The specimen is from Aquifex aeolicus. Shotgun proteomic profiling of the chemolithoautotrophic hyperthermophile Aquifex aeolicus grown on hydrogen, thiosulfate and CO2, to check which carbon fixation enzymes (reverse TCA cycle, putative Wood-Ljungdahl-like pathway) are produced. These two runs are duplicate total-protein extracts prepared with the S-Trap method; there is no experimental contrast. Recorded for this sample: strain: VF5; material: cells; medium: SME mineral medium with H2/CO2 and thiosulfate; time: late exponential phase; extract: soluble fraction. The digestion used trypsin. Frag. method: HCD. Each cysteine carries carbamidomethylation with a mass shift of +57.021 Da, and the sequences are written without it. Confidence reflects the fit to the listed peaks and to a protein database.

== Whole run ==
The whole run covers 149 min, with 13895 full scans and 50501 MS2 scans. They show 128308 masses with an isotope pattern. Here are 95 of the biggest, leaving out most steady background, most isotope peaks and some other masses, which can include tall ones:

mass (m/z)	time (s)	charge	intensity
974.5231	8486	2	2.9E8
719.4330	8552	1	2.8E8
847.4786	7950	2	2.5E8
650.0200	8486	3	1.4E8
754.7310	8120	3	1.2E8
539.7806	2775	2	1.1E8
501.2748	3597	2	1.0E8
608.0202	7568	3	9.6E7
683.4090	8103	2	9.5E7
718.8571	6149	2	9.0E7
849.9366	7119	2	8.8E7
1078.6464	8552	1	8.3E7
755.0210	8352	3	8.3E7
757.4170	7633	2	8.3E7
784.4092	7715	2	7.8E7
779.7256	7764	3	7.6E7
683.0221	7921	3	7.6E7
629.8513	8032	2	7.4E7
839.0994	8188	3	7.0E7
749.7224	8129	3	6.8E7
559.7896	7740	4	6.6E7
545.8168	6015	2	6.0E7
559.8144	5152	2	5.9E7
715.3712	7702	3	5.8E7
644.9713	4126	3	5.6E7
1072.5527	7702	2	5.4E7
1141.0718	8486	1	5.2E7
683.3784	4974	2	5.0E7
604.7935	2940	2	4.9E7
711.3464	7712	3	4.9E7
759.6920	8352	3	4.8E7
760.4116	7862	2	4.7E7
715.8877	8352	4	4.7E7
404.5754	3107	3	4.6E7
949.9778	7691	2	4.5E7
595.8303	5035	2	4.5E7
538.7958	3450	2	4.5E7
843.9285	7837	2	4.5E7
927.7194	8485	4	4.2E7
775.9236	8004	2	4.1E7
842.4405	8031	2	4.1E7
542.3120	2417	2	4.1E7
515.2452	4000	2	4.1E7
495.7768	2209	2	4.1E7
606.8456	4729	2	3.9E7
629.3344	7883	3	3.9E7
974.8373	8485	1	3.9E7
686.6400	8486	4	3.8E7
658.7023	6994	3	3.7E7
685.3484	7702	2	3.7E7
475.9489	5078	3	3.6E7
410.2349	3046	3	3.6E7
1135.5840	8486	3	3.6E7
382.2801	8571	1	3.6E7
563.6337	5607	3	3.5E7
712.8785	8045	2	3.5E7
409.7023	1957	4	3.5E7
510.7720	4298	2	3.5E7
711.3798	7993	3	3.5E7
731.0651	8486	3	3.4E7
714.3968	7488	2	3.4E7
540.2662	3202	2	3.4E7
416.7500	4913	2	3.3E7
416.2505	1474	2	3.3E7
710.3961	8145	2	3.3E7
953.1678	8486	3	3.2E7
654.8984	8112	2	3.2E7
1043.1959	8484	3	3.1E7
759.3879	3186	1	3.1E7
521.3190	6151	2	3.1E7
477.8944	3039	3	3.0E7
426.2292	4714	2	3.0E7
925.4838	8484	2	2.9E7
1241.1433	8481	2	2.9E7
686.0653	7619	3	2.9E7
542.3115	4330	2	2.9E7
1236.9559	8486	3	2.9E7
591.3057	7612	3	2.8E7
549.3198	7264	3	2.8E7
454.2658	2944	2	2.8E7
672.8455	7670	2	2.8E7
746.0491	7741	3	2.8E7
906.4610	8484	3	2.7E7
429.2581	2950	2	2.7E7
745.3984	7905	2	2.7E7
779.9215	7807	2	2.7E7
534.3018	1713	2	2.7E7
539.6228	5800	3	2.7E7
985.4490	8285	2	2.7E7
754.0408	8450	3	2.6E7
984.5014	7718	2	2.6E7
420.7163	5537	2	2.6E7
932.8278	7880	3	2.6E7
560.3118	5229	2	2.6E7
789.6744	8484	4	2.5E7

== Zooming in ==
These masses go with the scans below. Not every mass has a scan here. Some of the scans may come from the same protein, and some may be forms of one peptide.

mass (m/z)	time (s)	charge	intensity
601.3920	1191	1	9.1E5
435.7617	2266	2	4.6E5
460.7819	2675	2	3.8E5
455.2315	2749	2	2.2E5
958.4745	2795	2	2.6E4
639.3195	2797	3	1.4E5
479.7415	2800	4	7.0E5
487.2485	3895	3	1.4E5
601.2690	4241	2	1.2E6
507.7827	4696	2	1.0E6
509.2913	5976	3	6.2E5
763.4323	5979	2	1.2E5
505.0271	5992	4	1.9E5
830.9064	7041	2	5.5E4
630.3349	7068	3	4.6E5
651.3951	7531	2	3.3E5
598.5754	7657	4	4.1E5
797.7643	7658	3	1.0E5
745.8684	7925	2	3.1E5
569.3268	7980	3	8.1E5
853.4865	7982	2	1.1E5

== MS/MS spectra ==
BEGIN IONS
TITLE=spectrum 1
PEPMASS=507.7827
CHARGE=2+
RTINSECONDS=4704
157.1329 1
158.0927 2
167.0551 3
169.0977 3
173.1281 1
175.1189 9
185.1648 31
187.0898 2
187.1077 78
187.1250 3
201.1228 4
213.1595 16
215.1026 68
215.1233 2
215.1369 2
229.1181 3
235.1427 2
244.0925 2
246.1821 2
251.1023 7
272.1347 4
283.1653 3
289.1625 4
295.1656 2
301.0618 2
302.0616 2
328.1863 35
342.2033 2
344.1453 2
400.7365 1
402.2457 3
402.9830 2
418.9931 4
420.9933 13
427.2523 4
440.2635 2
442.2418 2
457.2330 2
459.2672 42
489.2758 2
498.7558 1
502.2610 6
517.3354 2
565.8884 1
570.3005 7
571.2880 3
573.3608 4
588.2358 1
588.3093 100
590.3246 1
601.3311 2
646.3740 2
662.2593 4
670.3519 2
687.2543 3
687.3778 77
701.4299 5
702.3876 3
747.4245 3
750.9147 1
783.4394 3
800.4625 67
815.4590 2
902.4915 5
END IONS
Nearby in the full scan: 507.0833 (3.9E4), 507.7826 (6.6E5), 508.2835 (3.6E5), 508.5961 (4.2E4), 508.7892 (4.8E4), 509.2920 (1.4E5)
Marked peaks:
| m/z | ion |
|---|---|
| 175.1189 | y1 +R |
| 289.1625 | y2 +N |
| 402.2457 | y3 +L |
| 459.2672 | y4 +G |
| 588.3093 | y5 +E |
| 687.3778 | y6 +V |
| 800.4625 | y7 +L |
| 400.7365 | y7 2+ |
| 215.1026 | b2 +DV |
| 328.1863 | b3 +L |
| 427.2523 | b4 +V |
| 158.0927 | y1-NH3 |
| 272.1347 | y2-NH3 |
| 442.2418 | y4-NH3 |
| 570.3005 | y5-H2O |
| 571.2880 | y5-NH3 |
| 670.3519 | y6-NH3 |
| 783.4394 | y7-NH3 |
| 187.1077 | a2 |
| 185.1648 | int. VL-CO |
| 201.1228 | int. VE-CO |
| 213.1595 | int. VL |
| 229.1181 | int. VE |
| 342.2033 | int. LVE |
Suggested sequence: DVLVEGLNR (confident, 99%)
Protein: Aminotransferase (aspC2, O67864)

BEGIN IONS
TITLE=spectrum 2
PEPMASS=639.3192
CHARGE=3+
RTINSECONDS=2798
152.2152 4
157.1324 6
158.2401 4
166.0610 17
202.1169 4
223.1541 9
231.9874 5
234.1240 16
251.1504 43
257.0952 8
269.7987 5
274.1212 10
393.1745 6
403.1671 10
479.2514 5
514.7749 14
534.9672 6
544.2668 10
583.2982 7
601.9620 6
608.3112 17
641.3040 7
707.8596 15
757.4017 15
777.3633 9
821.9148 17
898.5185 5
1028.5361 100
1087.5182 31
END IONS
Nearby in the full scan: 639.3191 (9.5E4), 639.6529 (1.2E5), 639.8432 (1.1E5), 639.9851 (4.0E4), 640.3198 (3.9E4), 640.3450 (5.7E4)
Marked peaks:
| m/z | ion |
|---|---|
| 777.3633 | y7 |
| 1087.5182 | y10 +PNV |
| 544.2668 | y10 2+ |
| 608.3112 | y11 2+ +K |
| 707.8596 | y13 2+ +AQ |
| 757.4017 | y14 2+ +V |
| 821.9148 | y15 2+ +E |
| 274.1212 | b2 +LC |
| 403.1671 | b3 +E |
Suggested sequence: LCEVAQKPNVHGYSASR (fairly confident, 90%)
Protein: Aminotransferase (aspC2, O67864)

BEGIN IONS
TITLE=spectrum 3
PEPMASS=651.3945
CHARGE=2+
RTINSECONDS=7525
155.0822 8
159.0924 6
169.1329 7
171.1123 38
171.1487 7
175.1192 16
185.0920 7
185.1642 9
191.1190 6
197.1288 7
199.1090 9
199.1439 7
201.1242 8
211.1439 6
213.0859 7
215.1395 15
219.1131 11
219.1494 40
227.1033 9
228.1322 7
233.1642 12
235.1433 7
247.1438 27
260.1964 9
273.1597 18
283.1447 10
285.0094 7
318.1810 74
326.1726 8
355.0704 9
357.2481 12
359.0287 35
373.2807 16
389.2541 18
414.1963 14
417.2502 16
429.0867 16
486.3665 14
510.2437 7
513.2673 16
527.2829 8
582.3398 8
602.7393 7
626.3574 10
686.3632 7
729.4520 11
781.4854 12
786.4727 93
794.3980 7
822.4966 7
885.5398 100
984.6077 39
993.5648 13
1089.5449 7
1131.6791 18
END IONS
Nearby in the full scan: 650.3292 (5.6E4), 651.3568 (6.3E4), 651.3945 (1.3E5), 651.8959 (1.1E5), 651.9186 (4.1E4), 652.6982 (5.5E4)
Marked peaks:
| m/z | ion |
|---|---|
| 260.1964 | y2 +IK |
| 373.2807 | y3 +L |
| 486.3665 | y4 +I |
| 729.4520 | y6 +NE |
| 786.4727 | y7 +G |
| 885.5398 | y8 +V |
| 984.6077 | y9 +V |
| 1131.6791 | y10 +F |
| 171.1123 | b2 +VA |
| 318.1810 | b3 +F |
| 417.2502 | b4 +V |
| 389.2541 | a4 |
| 171.1487 | int. VV-CO |
| 191.1190 | int. AF-CO |
| 199.1439 | int. VV |
| 219.1131 | int. AF |
| 219.1494 | int. FV-CO |
| 247.1438 | int. FV |
| 414.1963 | int. GNEI |
Suggested sequence: VAFVVGNEILIK (confident, 99%)
Protein: Aminotransferase (aspC2, O67864)

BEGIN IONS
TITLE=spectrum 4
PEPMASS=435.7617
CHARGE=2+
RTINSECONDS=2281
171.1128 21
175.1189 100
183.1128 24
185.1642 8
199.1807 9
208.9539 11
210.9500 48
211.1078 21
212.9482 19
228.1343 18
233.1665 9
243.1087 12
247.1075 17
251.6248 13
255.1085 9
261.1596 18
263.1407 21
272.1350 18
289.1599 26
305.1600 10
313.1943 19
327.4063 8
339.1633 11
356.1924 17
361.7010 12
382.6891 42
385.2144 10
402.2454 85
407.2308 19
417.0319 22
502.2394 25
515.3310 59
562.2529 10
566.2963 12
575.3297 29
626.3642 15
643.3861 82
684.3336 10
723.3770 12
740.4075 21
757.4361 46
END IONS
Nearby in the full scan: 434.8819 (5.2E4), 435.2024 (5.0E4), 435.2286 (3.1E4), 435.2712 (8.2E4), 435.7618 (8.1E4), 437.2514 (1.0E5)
Marked peaks:
| m/z | ion |
|---|---|
| 175.1189 | y1 +R |
| 289.1599 | y2 +N |
| 402.2454 | y3 +I |
| 515.3310 | y4 +I |
| 643.3861 | y5 +Q |
| 757.4361 | y6 +N |
| 228.1343 | b2 +LN |
| 356.1924 | b3 +Q |
| 272.1350 | y2-NH3 |
| 385.2144 | y3-NH3 |
| 626.3642 | y5-NH3 |
| 740.4075 | y6-NH3 |
| 211.1078 | b2-NH3 |
| 339.1633 | b3-NH3 |
| 243.1087 | int. NQ |
Suggested sequence: LNQIINR (confident, 99%)
Protein: DUF507 family protein (aq_1752, O67633)

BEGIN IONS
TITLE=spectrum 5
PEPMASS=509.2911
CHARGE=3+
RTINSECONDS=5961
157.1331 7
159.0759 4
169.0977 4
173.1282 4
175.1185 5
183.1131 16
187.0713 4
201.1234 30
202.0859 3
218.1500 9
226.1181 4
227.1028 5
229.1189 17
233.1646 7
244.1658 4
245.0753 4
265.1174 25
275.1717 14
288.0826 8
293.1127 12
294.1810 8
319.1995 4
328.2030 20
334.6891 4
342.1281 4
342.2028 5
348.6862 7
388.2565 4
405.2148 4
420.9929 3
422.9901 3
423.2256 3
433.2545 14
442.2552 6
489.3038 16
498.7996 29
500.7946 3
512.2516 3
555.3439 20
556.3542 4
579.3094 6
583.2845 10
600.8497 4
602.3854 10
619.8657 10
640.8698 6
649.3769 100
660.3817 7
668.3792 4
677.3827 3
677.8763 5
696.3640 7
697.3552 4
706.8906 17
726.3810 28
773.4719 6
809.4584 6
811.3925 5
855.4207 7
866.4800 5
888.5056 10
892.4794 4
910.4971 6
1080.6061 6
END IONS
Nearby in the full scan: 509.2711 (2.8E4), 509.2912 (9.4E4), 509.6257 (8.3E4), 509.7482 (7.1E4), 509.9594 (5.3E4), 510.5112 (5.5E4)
Marked peaks:
| m/z | ion |
|---|---|
| 218.1500 | y2 +AK |
| 275.1717 | y3 +G |
| 388.2565 | y4 +I |
| 489.3038 | y5 +T |
| 602.3854 | y6 +L |
| 600.8497 | y11 2+ |
| 649.3769 | y12 2+ +P |
| 433.2545 | y12 3+ |
| 706.8906 | y13 2+ +D |
| 229.1189 | b2 +LD |
| 811.3925 | b7 |
| 640.8698 | y12-NH3 2+ |
| 201.1234 | a2 |
| 342.1281 | int. DPE |
| 583.2845 | int. PEREA |
| 696.3640 | int. PEREAI |
Suggested sequence: LDPEREAILTIGAK (confident, 99%)
Protein: Aminotransferase (aspC2, O67864)

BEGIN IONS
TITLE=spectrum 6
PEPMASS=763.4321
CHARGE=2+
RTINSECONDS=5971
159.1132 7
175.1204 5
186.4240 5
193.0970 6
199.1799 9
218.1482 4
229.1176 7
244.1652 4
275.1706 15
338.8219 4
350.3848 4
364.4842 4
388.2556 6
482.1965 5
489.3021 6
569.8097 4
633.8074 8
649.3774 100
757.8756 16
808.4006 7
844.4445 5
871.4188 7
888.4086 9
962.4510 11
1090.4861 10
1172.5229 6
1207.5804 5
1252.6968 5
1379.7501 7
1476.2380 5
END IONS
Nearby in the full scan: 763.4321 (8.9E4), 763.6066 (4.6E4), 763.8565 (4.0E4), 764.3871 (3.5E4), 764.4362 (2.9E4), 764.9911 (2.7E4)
Same neutral mass as scan 5, in a different charge state and at about the same time. Shared peaks include scan 5's b2, y2, y3, y4, y5 and y12 2+.
Marked peaks:
| m/z | ion |
|---|---|
| 218.1482 | y2 +AK |
| 275.1706 | y3 +G |
| 388.2556 | y4 +I |
| 489.3021 | y5 +T |
| 649.3774 | y12 2+ |
| 229.1176 | b2 +LD |
| 569.8097 | b10 2+ |
| 1379.7501 | b13 +IGA |
Suggested sequence: LDPEREAILTIGAK (fairly confident, 90%)
Protein: Aminotransferase (aspC2, O67864)

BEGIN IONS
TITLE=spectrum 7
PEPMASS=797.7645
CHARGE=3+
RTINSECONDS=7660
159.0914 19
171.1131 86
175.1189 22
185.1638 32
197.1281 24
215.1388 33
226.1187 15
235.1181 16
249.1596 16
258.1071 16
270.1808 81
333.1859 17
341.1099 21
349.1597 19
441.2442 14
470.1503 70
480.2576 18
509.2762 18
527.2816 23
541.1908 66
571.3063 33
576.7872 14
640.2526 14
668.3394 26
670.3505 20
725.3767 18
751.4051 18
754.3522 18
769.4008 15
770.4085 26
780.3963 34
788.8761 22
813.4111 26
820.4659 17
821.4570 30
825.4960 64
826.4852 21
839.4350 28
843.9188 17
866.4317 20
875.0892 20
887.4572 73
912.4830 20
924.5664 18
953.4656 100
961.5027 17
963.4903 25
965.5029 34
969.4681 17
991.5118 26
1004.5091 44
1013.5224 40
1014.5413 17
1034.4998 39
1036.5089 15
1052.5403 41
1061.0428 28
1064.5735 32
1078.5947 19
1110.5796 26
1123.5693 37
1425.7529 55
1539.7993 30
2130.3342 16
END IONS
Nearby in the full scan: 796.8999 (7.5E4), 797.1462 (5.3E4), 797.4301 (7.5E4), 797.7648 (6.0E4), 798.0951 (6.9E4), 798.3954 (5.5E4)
Marked peaks:
| m/z | ion |
|---|---|
| 441.2442 | y3 +FFK |
| 813.4111 | y6 +EKD |
| 912.4830 | y7 +V |
| 1013.5224 | y8 +T |
| 1425.7529 | y12 |
| 1539.7993 | y13 +N |
| 770.4085 | y13 2+ |
| 887.4572 | y15 2+ +PH |
| 1004.5091 | y17 2+ +SF |
| 1061.0428 | y18 2+ +I |
| 1110.5796 | y19 2+ +V |
| 171.1131 | b2 +AV |
| 270.1808 | b3 +V |
| 965.5029 | b9 |
| 1052.5403 | y18-NH3 2+ |
| 349.1597 | int. PHN |
Suggested sequence: AVVISFPHNPTTITVEKDFFK as its M+1 isotope (confident, 99%)
Protein: Aminotransferase (aspC2, O67864)

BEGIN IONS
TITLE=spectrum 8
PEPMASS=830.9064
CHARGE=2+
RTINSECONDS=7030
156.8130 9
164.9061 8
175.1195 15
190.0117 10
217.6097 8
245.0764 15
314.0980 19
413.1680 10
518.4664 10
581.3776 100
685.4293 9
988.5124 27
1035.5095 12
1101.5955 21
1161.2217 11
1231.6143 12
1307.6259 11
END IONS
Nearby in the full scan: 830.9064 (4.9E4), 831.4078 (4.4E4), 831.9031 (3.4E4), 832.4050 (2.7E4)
Marked peaks:
| m/z | ion |
|---|---|
| 175.1195 | y1 +R |
| 581.3776 | y5 |
| 988.5124 | y8 +YED |
| 1101.5955 | y9 +I |
| 245.0764 | b2 +DE |
| 314.0980 | b3-H2O |
| 413.1680 | b4-H2O |
Suggested sequence: DESVEIYEDPPVIR (fairly confident, 90%)
Protein: DUF507 family protein (aq_1752, O67633)

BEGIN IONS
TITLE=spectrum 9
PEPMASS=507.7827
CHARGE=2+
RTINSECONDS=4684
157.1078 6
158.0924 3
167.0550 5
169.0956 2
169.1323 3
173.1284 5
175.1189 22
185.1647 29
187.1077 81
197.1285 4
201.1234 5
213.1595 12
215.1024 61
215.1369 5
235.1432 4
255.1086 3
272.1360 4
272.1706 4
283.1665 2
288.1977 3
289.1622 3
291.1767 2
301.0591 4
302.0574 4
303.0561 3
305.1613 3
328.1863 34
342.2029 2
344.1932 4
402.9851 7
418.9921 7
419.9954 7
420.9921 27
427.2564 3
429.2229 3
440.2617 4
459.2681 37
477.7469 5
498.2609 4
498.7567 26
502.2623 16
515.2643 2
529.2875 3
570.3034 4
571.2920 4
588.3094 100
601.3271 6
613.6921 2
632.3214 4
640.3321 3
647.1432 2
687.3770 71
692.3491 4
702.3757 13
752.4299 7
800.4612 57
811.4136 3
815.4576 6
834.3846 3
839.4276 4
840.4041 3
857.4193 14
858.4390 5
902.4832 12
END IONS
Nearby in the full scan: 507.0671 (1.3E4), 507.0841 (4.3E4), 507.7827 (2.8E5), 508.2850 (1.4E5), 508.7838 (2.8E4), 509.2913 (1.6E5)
The same precursor as scan 1 and at about the same time. Recurring here: scan 1's b3, b4, y1, y2, y4, y5, y6 and y7.
Marked peaks:
| m/z | ion |
|---|---|
| 175.1189 | y1 +R |
| 289.1622 | y2 +N |
| 459.2681 | y4 +GL |
| 588.3094 | y5 +E |
| 687.3770 | y6 +V |
| 344.1932 | y6 2+ |
| 800.4612 | y7 +L |
| 215.1024 | b2 +DV |
| 328.1863 | b3 +L |
| 427.2564 | b4 +V |
| 157.1078 | y1-H2O |
| 158.0924 | y1-NH3 |
| 272.1360 | y2-NH3 |
| 570.3034 | y5-H2O |
| 187.1077 | a2 |
| 185.1647 | int. VL-CO |
| 213.1595 | int. VL |
| 342.2029 | int. LVE |
Suggested sequence: DVLVEGLNR (confident, 99%)
Protein: Aminotransferase (aspC2, O67864)

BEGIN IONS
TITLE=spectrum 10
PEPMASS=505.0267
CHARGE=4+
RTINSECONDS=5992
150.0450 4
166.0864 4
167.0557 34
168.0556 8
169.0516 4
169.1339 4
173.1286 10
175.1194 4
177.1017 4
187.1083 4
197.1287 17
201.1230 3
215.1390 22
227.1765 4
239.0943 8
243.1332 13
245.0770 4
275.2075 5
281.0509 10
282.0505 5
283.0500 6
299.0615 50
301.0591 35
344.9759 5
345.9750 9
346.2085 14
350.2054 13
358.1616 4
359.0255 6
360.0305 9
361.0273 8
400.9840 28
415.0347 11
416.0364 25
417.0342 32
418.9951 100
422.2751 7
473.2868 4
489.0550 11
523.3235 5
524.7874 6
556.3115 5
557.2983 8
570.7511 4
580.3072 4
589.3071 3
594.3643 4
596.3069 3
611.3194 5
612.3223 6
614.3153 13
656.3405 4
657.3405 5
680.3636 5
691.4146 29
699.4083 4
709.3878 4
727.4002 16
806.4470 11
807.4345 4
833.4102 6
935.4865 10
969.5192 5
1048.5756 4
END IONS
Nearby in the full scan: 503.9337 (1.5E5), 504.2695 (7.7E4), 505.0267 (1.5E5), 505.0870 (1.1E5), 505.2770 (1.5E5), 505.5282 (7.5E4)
Marked peaks:
| m/z | ion |
|---|---|
| 275.2075 | y2 +KK |
| 422.2751 | y3 +F |
| 523.3235 | y4 +T |
| 594.3643 | y5 +A |
| 691.4146 | y6 +P |
| 346.2085 | y6 2+ |
| 806.4470 | y7 +D |
| 935.4865 | y8 +E |
| 1048.5756 | y9 +L |
| 524.7874 | y9 2+ |
| 589.3071 | y10 2+ +E |
| 557.2983 | b5 |
| 614.3153 | b6 +G |
| 727.4002 | b7 +I |
| 969.5192 | b9 +LE |
| 580.3072 | y10-H2O 2+ |
| 596.3069 | b6-H2O |
| 709.3878 | b7-H2O |
| 699.4083 | a7 |
| 358.1616 | int. LED |
Suggested sequence: LGKEEGILELEDPATFKK (confident, 99%)
Protein: DUF507 family protein (aq_1752, O67633)

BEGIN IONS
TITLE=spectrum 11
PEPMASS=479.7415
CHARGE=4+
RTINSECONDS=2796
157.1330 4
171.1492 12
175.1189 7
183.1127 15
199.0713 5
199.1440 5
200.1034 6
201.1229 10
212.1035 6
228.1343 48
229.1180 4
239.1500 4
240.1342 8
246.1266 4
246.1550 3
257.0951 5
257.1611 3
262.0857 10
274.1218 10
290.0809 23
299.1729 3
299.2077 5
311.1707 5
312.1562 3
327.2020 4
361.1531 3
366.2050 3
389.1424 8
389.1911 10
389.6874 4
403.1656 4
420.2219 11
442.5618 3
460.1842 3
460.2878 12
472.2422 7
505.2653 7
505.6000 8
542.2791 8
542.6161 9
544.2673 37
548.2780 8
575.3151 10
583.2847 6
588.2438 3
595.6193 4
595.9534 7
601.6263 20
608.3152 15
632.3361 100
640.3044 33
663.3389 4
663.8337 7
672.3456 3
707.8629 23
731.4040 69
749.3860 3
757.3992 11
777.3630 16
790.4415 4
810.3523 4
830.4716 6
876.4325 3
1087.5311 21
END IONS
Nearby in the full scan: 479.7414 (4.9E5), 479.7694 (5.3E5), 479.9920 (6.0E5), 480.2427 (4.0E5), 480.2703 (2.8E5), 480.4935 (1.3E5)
Same neutral mass as scan 2, in a different charge state and at about the same time. Shared peaks include scan 2's b2, b3, y7, y10, y10 2+, y11 2+, y13 2+ and y14 2+.
Marked peaks:
| m/z | ion |
|---|---|
| 175.1189 | y1 +R |
| 420.2219 | y4 +SAS |
| 583.2847 | y5 +Y |
| 640.3044 | y6 +G |
| 777.3630 | y7 +H |
| 389.1911 | y7 2+ |
| 876.4325 | y8 +V |
| 1087.5311 | y10 +PN |
| 544.2673 | y10 2+ |
| 608.3152 | y11 2+ +K |
| 672.3456 | y12 2+ +Q |
| 707.8629 | y13 2+ +A |
| 472.2422 | y13 3+ |
| 757.3992 | y14 2+ +V |
| 505.2653 | y14 3+ |
| 548.2780 | y15 3+ +E |
| 601.6263 | y16 3+ +C |
| 274.1218 | b2 +LC |
| 403.1656 | b3 +E |
| 663.3389 | y12-H2O 2+ |
| 663.8337 | y12-NH3 2+ |
| 246.1266 | a2 |
| 299.1729 | int. VAQ |
| 311.1707 | int. PNV |
| 460.1842 | int. CEVA |
| 505.6000 | y14 3+ M+1 |
Suggested sequence: LCEVAQKPNVHGYSASR (confident, 99%)
Protein: Aminotransferase (aspC2, O67864)
Probable co-eluting peptide: GAVVGDTLAR/2 at m/z 479.77, with b3 228.1343, y2 246.1550, b4 327.2020, y4 460.2878, y5 575.3151, y6 632.3361, y7 731.4040, y8 830.4716

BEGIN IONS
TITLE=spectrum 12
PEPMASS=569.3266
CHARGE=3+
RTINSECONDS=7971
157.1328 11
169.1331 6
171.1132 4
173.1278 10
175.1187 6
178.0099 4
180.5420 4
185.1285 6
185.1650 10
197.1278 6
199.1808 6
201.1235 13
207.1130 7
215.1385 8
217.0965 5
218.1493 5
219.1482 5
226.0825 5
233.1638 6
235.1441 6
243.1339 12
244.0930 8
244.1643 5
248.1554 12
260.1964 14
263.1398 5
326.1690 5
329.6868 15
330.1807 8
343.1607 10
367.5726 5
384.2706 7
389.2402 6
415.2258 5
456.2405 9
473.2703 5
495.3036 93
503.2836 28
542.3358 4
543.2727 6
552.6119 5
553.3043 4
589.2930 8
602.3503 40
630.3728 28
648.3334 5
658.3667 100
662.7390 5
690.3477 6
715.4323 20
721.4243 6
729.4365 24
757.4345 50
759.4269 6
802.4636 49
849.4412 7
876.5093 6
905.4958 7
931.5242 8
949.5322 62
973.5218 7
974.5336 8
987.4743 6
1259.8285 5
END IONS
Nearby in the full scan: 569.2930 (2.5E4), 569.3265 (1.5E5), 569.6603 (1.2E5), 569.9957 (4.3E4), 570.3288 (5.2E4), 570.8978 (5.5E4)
Marked peaks:
| m/z | ion |
|---|---|
| 260.1964 | y2 +LK |
| 389.2402 | y3 +E |
| 503.2836 | y4 +N |
| 602.3503 | y5 +V |
| 715.4323 | y6 +L |
| 802.4636 | y7 +S |
| 949.5322 | y8 +F |
| 495.3036 | b4 |
| 248.1554 | b4 2+ |
| 658.3667 | b5 +Y |
| 329.6868 | b5 2+ |
| 757.4345 | b6 +V |
| 931.5242 | y8-H2O |
| 175.1187 | b3-H2O 2+ |
| 973.5218 | b8-H2O |
| 630.3728 | a5 |
| 729.4365 | a6 |
| 173.1278 | int. SL-CO |
| 201.1235 | int. SL |
| 215.1385 | int. EL-CO |
| 226.0825 | int. NE-H2O |
| 235.1441 | int. YV-CO |
| 243.1339 | int. EL |
| 244.0930 | int. NE |
| 263.1398 | int. YV |
| 343.1607 | int. VNE |
Suggested sequence: RLPQYVFSLVNELK (confident, 99%)
Protein: Aminotransferase (aspC2, O67864)

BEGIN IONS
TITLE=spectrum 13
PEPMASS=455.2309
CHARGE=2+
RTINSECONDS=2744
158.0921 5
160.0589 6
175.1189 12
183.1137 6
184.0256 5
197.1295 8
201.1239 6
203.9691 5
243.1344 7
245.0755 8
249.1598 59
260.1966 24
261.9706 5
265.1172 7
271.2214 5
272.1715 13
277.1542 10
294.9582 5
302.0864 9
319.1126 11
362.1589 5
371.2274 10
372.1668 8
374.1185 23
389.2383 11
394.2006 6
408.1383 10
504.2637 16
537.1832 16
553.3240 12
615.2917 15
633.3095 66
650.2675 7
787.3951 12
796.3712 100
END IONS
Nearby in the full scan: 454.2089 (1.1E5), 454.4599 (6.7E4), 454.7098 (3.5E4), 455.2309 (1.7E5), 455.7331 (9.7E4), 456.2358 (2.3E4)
Marked peaks:
| m/z | ion |
|---|---|
| 260.1966 | y2 +LK |
| 389.2383 | y3 +E |
| 504.2637 | y4 +D |
| 633.3095 | y5 +E |
| 796.3712 | y6 +Y |
| 277.1542 | b2 +IY |
| 650.2675 | b5 +EDE |
| 371.2274 | y3-H2O |
| 615.2917 | y5-H2O |
| 249.1598 | a2 |
| 243.1344 | int. EL |
| 245.0755 | int. ED |
| 374.1185 | int. EDE |
| 408.1383 | int. YED |
| 537.1832 | int. YEDE |
Suggested sequence: IYEDELK (confident, 99%)
Protein: DUF507 family protein (aq_1752, O67633)

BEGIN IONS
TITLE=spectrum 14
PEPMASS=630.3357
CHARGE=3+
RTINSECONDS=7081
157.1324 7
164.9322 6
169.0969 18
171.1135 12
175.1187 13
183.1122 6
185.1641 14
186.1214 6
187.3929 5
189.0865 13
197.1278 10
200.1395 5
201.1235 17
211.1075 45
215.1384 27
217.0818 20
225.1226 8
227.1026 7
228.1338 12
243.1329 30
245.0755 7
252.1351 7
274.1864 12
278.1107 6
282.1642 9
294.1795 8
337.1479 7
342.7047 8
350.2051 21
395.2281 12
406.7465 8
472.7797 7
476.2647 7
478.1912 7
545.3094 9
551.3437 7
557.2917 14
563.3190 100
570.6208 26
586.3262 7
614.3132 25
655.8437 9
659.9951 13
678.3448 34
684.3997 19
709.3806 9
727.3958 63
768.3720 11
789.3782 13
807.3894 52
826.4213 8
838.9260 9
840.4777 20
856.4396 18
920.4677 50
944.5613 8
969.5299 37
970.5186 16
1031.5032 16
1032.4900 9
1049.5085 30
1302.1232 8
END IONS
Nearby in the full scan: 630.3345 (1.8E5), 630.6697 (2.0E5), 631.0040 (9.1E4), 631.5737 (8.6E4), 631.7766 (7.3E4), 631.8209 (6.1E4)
Against scan 10, this peptide measures about 128.09 Da lighter. Shared peaks include that scan's b5, b6, b7 and b9. Shifted by that mass, divided by the ion's charge: that scan's y3 to 294.1795 (y2 here), y4 to 395.2281 (y3 here), y6 to 563.3190 (y5 here), y6 2+ to 282.1642 (y5 2+ here), y7 to 678.3448 (y6 here).
Marked peaks:
| m/z | ion |
|---|---|
| 294.1795 | y2 +FK |
| 395.2281 | y3 +T |
| 563.3190 | y5 +PA |
| 282.1642 | y5 2+ |
| 678.3448 | y6 +D |
| 807.3894 | y7 +E |
| 920.4677 | y8 +L |
| 1049.5085 | y9 +E |
| 171.1135 | b2 +LG |
| 557.2917 | b5 +KEE |
| 614.3132 | b6 +G |
| 727.3958 | b7 +I |
| 840.4777 | b8 +L |
| 969.5299 | b9 +E |
| 225.1226 | y4-NH3 2+ |
| 545.3094 | y5-H2O |
| 789.3782 | y7-H2O |
| 1031.5032 | y9-H2O |
| 1032.4900 | y9-NH3 |
| 709.3806 | b7-H2O |
| 476.2647 | b9-H2O 2+ |
| 169.0969 | int. PA |
| 186.1214 | int. GK |
| 215.1384 | int. LE-CO |
| 217.0818 | int. ED-CO |
| 243.1329 | int. LE |
| 245.0755 | int. ED |
Suggested sequence: LGKEEGILELEDPATFK (confident, 99%)
Protein: DUF507 family protein (aq_1752, O67633)

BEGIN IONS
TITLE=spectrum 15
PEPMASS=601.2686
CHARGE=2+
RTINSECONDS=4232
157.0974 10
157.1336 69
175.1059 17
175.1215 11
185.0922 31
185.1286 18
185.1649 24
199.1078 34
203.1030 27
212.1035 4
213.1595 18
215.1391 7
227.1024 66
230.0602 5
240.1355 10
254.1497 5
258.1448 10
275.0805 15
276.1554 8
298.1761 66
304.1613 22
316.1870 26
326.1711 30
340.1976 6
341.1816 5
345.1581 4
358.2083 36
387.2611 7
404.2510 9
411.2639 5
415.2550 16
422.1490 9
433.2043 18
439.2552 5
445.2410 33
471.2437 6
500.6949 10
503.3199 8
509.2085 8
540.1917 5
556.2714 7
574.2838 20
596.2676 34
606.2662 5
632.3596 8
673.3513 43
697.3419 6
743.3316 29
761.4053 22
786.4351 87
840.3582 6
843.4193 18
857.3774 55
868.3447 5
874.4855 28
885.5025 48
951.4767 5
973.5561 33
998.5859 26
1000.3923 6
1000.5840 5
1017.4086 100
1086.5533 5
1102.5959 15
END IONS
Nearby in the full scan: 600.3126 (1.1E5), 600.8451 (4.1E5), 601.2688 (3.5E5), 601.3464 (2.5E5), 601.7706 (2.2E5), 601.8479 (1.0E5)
Marked peaks:
| m/z | ion |
|---|---|
| 175.1215 | y1 +R |
| 304.1613 | y2 +E |
| 433.2043 | y3 +E |
| 596.2676 | y4 +Y |
| 743.3316 | y5 +F |
| 857.3774 | y6 +N |
| 1017.4086 | y7 +C |
| 509.2085 | y7 2+ |
| 185.1286 | b2 +AI |
| 345.1581 | b3 +C |
| 606.2662 | b5 +NF |
| 840.3582 | y6-NH3 |
| 500.6949 | y7-NH3 2+ |
| 157.1336 | a2 |
| 422.1490 | int. CNF |
Suggested sequence: AICNFYEER (confident, 99%)
Protein: Aminotransferase (aspC2, O67864)
Probable co-eluting peptide: TTLVIVESPNK/2 at m/z 600.84, with b2 203.1030, b3 316.1870, y3 358.2083, b4 415.2550, y4 445.2410, y5 574.2838, y6 673.3513, y7 786.4351, y8 885.5025, y9 998.5859

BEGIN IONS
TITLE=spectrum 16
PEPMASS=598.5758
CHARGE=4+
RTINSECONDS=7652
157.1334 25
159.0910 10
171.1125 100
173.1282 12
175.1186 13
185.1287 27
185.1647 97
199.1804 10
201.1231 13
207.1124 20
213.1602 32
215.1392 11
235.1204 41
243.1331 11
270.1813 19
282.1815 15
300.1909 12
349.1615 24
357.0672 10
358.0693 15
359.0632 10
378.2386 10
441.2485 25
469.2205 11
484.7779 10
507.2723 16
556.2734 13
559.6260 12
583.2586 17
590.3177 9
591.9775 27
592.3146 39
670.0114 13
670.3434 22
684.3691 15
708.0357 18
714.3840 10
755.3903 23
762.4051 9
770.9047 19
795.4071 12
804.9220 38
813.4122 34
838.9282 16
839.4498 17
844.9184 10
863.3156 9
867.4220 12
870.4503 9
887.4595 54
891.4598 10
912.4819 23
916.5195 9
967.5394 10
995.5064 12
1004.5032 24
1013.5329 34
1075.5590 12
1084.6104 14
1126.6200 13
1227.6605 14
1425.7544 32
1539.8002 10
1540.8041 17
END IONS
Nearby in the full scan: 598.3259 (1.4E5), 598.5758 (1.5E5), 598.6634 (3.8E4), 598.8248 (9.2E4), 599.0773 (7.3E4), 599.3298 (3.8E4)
Marked peaks:
| m/z | ion |
|---|---|
| 441.2485 | y3 +FFK |
| 556.2734 | y4 +D |
| 684.3691 | y5 +K |
| 813.4122 | y6 +E |
| 912.4819 | y7 +V |
| 1013.5329 | y8 +T |
| 507.2723 | y8 2+ |
| 1126.6200 | y9 +I |
| 1227.6605 | y10 +T |
| 1425.7544 | y12 +PT |
| 1539.8002 | y13 +N |
| 838.9282 | y14 2+ +H |
| 559.6260 | y14 3+ |
| 887.4595 | y15 2+ +P |
| 591.9775 | y15 3+ |
| 1004.5032 | y17 2+ +SF |
| 670.0114 | y17 3+ |
| 171.1125 | b2 +AV |
| 270.1813 | b3 +V |
| 795.4071 | y6-H2O |
| 995.5064 | y8-H2O |
| 282.1815 | int. VIS-H2O |
| 300.1909 | int. VIS |
| 349.1615 | int. PHN |
| 469.2205 | int. SFPH |
| 592.3146 | y15 3+ M+1 |
| 670.3434 | y17 3+ M+1 |
| 1540.8041 | y13 M+1 |
Suggested sequence: AVVISFPHNPTTITVEKDFFK as its M+1 isotope (confident, 99%)
Protein: Aminotransferase (aspC2, O67864)

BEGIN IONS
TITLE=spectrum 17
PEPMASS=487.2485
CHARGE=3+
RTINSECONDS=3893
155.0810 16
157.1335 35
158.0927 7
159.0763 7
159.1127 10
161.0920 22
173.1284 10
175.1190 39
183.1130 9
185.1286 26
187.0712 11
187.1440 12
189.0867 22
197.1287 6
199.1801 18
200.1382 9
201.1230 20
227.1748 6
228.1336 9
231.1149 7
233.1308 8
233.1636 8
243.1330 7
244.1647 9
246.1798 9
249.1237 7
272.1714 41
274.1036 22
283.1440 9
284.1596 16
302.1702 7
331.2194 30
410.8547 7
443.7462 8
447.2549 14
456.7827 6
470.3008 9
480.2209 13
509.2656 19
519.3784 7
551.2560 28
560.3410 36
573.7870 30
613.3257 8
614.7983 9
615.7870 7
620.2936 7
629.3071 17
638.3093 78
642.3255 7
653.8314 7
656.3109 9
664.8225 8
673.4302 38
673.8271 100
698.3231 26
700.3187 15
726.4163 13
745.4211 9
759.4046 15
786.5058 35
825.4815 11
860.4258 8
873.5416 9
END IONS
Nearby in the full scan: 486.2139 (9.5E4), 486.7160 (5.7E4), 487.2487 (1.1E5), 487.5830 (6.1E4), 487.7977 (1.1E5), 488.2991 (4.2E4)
Marked peaks:
| m/z | ion |
|---|---|
| 175.1190 | y1 +R |
| 331.2194 | y2 +R |
| 443.7462 | y7 2+ |
| 509.2656 | y8 2+ +M |
| 573.7870 | y9 2+ +E |
| 638.3093 | y10 2+ +E |
| 673.8271 | y11 2+ +A |
| 185.1286 | b2 +LA |
| 158.0927 | y1-NH3 |
| 642.3255 | y5-NH3 |
| 629.3071 | y10-H2O 2+ |
| 664.8225 | y11-H2O 2+ |
| 157.1335 | a2 |
Suggested sequence: LAEEMNINVDRR (confident, 99%)
Protein: DUF507 family protein (aq_1752, O67633)
Probable co-eluting peptide: TSLIINSVK/2 at m/z 487.80, with b2 189.0867, y2 246.1798, b3 302.1702, y4 447.2549, y5 560.3410, y7 786.5058, y8 873.5416

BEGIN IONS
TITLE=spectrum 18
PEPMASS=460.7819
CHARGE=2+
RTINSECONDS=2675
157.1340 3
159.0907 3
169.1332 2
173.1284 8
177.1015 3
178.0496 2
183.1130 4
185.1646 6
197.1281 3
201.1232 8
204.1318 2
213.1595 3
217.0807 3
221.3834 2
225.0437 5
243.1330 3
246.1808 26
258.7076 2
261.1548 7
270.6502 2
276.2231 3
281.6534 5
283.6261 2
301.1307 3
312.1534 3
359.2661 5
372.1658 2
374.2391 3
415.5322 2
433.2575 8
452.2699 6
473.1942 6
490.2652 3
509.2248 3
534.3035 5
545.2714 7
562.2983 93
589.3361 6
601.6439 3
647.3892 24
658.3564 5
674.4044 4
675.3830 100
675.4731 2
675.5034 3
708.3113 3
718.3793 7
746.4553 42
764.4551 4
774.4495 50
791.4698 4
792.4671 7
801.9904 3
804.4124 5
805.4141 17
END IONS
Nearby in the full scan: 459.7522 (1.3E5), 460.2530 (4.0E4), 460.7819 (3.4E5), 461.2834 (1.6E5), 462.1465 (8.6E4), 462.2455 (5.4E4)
Marked peaks:
| m/z | ion |
|---|---|
| 246.1808 | y2 +VK |
| 359.2661 | y3 +I |
| 764.4551 | y6 +LYE |
| 433.2575 | b3 +RLY |
| 562.2983 | b4 +E |
| 281.6534 | b4 2+ |
| 675.3830 | b5 +I |
| 774.4495 | b6 +V |
| 545.2714 | b4-NH3 |
| 658.3564 | b5-NH3 |
| 534.3035 | a4 |
| 647.3892 | a5 |
| 746.4553 | a6 |
| 452.2699 | parent-NH3 2+ |
| 185.1646 | int. IV-CO |
| 213.1595 | int. IV |
| 243.1330 | int. EI |
Suggested sequence: RLYEIVK (confident, 98%)
Protein: Aminotransferase (aspC2, O67864)

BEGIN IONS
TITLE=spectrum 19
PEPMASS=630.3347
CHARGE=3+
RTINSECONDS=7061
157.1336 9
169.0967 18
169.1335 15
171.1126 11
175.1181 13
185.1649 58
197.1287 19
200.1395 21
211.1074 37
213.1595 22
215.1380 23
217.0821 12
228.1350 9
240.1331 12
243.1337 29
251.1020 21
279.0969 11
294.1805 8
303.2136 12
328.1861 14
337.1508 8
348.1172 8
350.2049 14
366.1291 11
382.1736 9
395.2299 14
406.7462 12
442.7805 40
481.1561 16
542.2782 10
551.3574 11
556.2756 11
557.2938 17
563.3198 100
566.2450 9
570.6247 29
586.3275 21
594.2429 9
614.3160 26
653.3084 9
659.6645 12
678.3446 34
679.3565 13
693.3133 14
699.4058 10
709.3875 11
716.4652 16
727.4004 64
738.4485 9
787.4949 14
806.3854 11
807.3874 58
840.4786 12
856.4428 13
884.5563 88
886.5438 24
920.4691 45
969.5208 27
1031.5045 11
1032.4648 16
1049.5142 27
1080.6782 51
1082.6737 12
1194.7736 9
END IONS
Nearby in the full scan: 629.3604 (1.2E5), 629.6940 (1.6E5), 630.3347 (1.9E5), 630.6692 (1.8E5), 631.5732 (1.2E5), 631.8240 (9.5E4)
Same precursor as scan 14 and at about the same time. Shared peaks include that scan's b9, y2, y3, y5, y6, y7, y8 and y9.
Marked peaks:
| m/z | ion |
|---|---|
| 294.1805 | y2 +FK |
| 395.2299 | y3 +T |
| 563.3198 | y5 +PA |
| 678.3446 | y6 +D |
| 807.3874 | y7 +E |
| 920.4691 | y8 +L |
| 1049.5142 | y9 +E |
| 171.1126 | b2 +LG |
| 557.2938 | b5 +KEE |
| 614.3160 | b6 +G |
| 727.4004 | b7 +I |
| 840.4786 | b8 +L |
| 969.5208 | b9 +E |
| 1031.5045 | y9-H2O |
| 709.3875 | b7-H2O |
| 699.4058 | a7 |
Suggested sequence: LGKEEGILELEDPATFK (confident, 99%)
Protein: DUF507 family protein (aq_1752, O67633)
Probable co-eluting peptide: IVDYSDLPVPAASGIIKK/3 at m/z 629.36, with b2 213.1595, b3 328.1861, b6 693.3133, y7 716.4652, y9 884.5563, y11 1080.6782

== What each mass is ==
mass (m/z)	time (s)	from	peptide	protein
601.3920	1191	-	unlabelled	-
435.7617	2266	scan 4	LNQIINR	DUF507 family protein (O67633)
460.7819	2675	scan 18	RLYEIVK	aspC2
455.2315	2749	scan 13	IYEDELK	DUF507 family protein (O67633)
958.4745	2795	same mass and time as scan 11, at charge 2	LCEVAQKPNVHGYSASR	aspC2
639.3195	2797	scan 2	LCEVAQKPNVHGYSASR	aspC2
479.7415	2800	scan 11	LCEVAQKPNVHGYSASR	aspC2
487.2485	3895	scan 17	LAEEMNINVDRR	DUF507 family protein (O67633)
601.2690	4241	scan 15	AICNFYEER	aspC2
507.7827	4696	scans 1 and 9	DVLVEGLNR	aspC2
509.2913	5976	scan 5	LDPEREAILTIGAK	aspC2
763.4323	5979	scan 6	LDPEREAILTIGAK	aspC2
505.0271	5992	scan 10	LGKEEGILELEDPATFKK	DUF507 family protein (O67633)
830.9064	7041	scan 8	DESVEIYEDPPVIR	DUF507 family protein (O67633)
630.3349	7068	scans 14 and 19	LGKEEGILELEDPATFK	DUF507 family protein (O67633)
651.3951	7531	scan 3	VAFVVGNEILIK	aspC2
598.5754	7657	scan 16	AVVISFPHNPTTITVEKDFFK as its M+1 isotope	aspC2
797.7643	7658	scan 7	AVVISFPHNPTTITVEKDFFK as its M+1 isotope	aspC2
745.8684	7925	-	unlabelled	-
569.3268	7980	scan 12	RLPQYVFSLVNELK	aspC2
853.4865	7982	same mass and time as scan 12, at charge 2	RLPQYVFSLVNELK	aspC2

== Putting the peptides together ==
- Scans 1, 2, 3, 5, 6, 7, 9, 11, 12, 15, 16 and 18: 8 peptides of Aminotransferase (aspC2, O67864). These scans cover residues 15-28, 58-74, 82-90, 95-108, 166-172, 180-200, 259-270 and 314-322 of its 414 residues.
- Scans 4, 8, 10, 13, 14, 17 and 19: 6 peptides of DUF507 family protein (aq_1752, O67633). These scans cover residues 19-36, 85-96, 99-105, 113-126 and 172-178 of its 183 residues.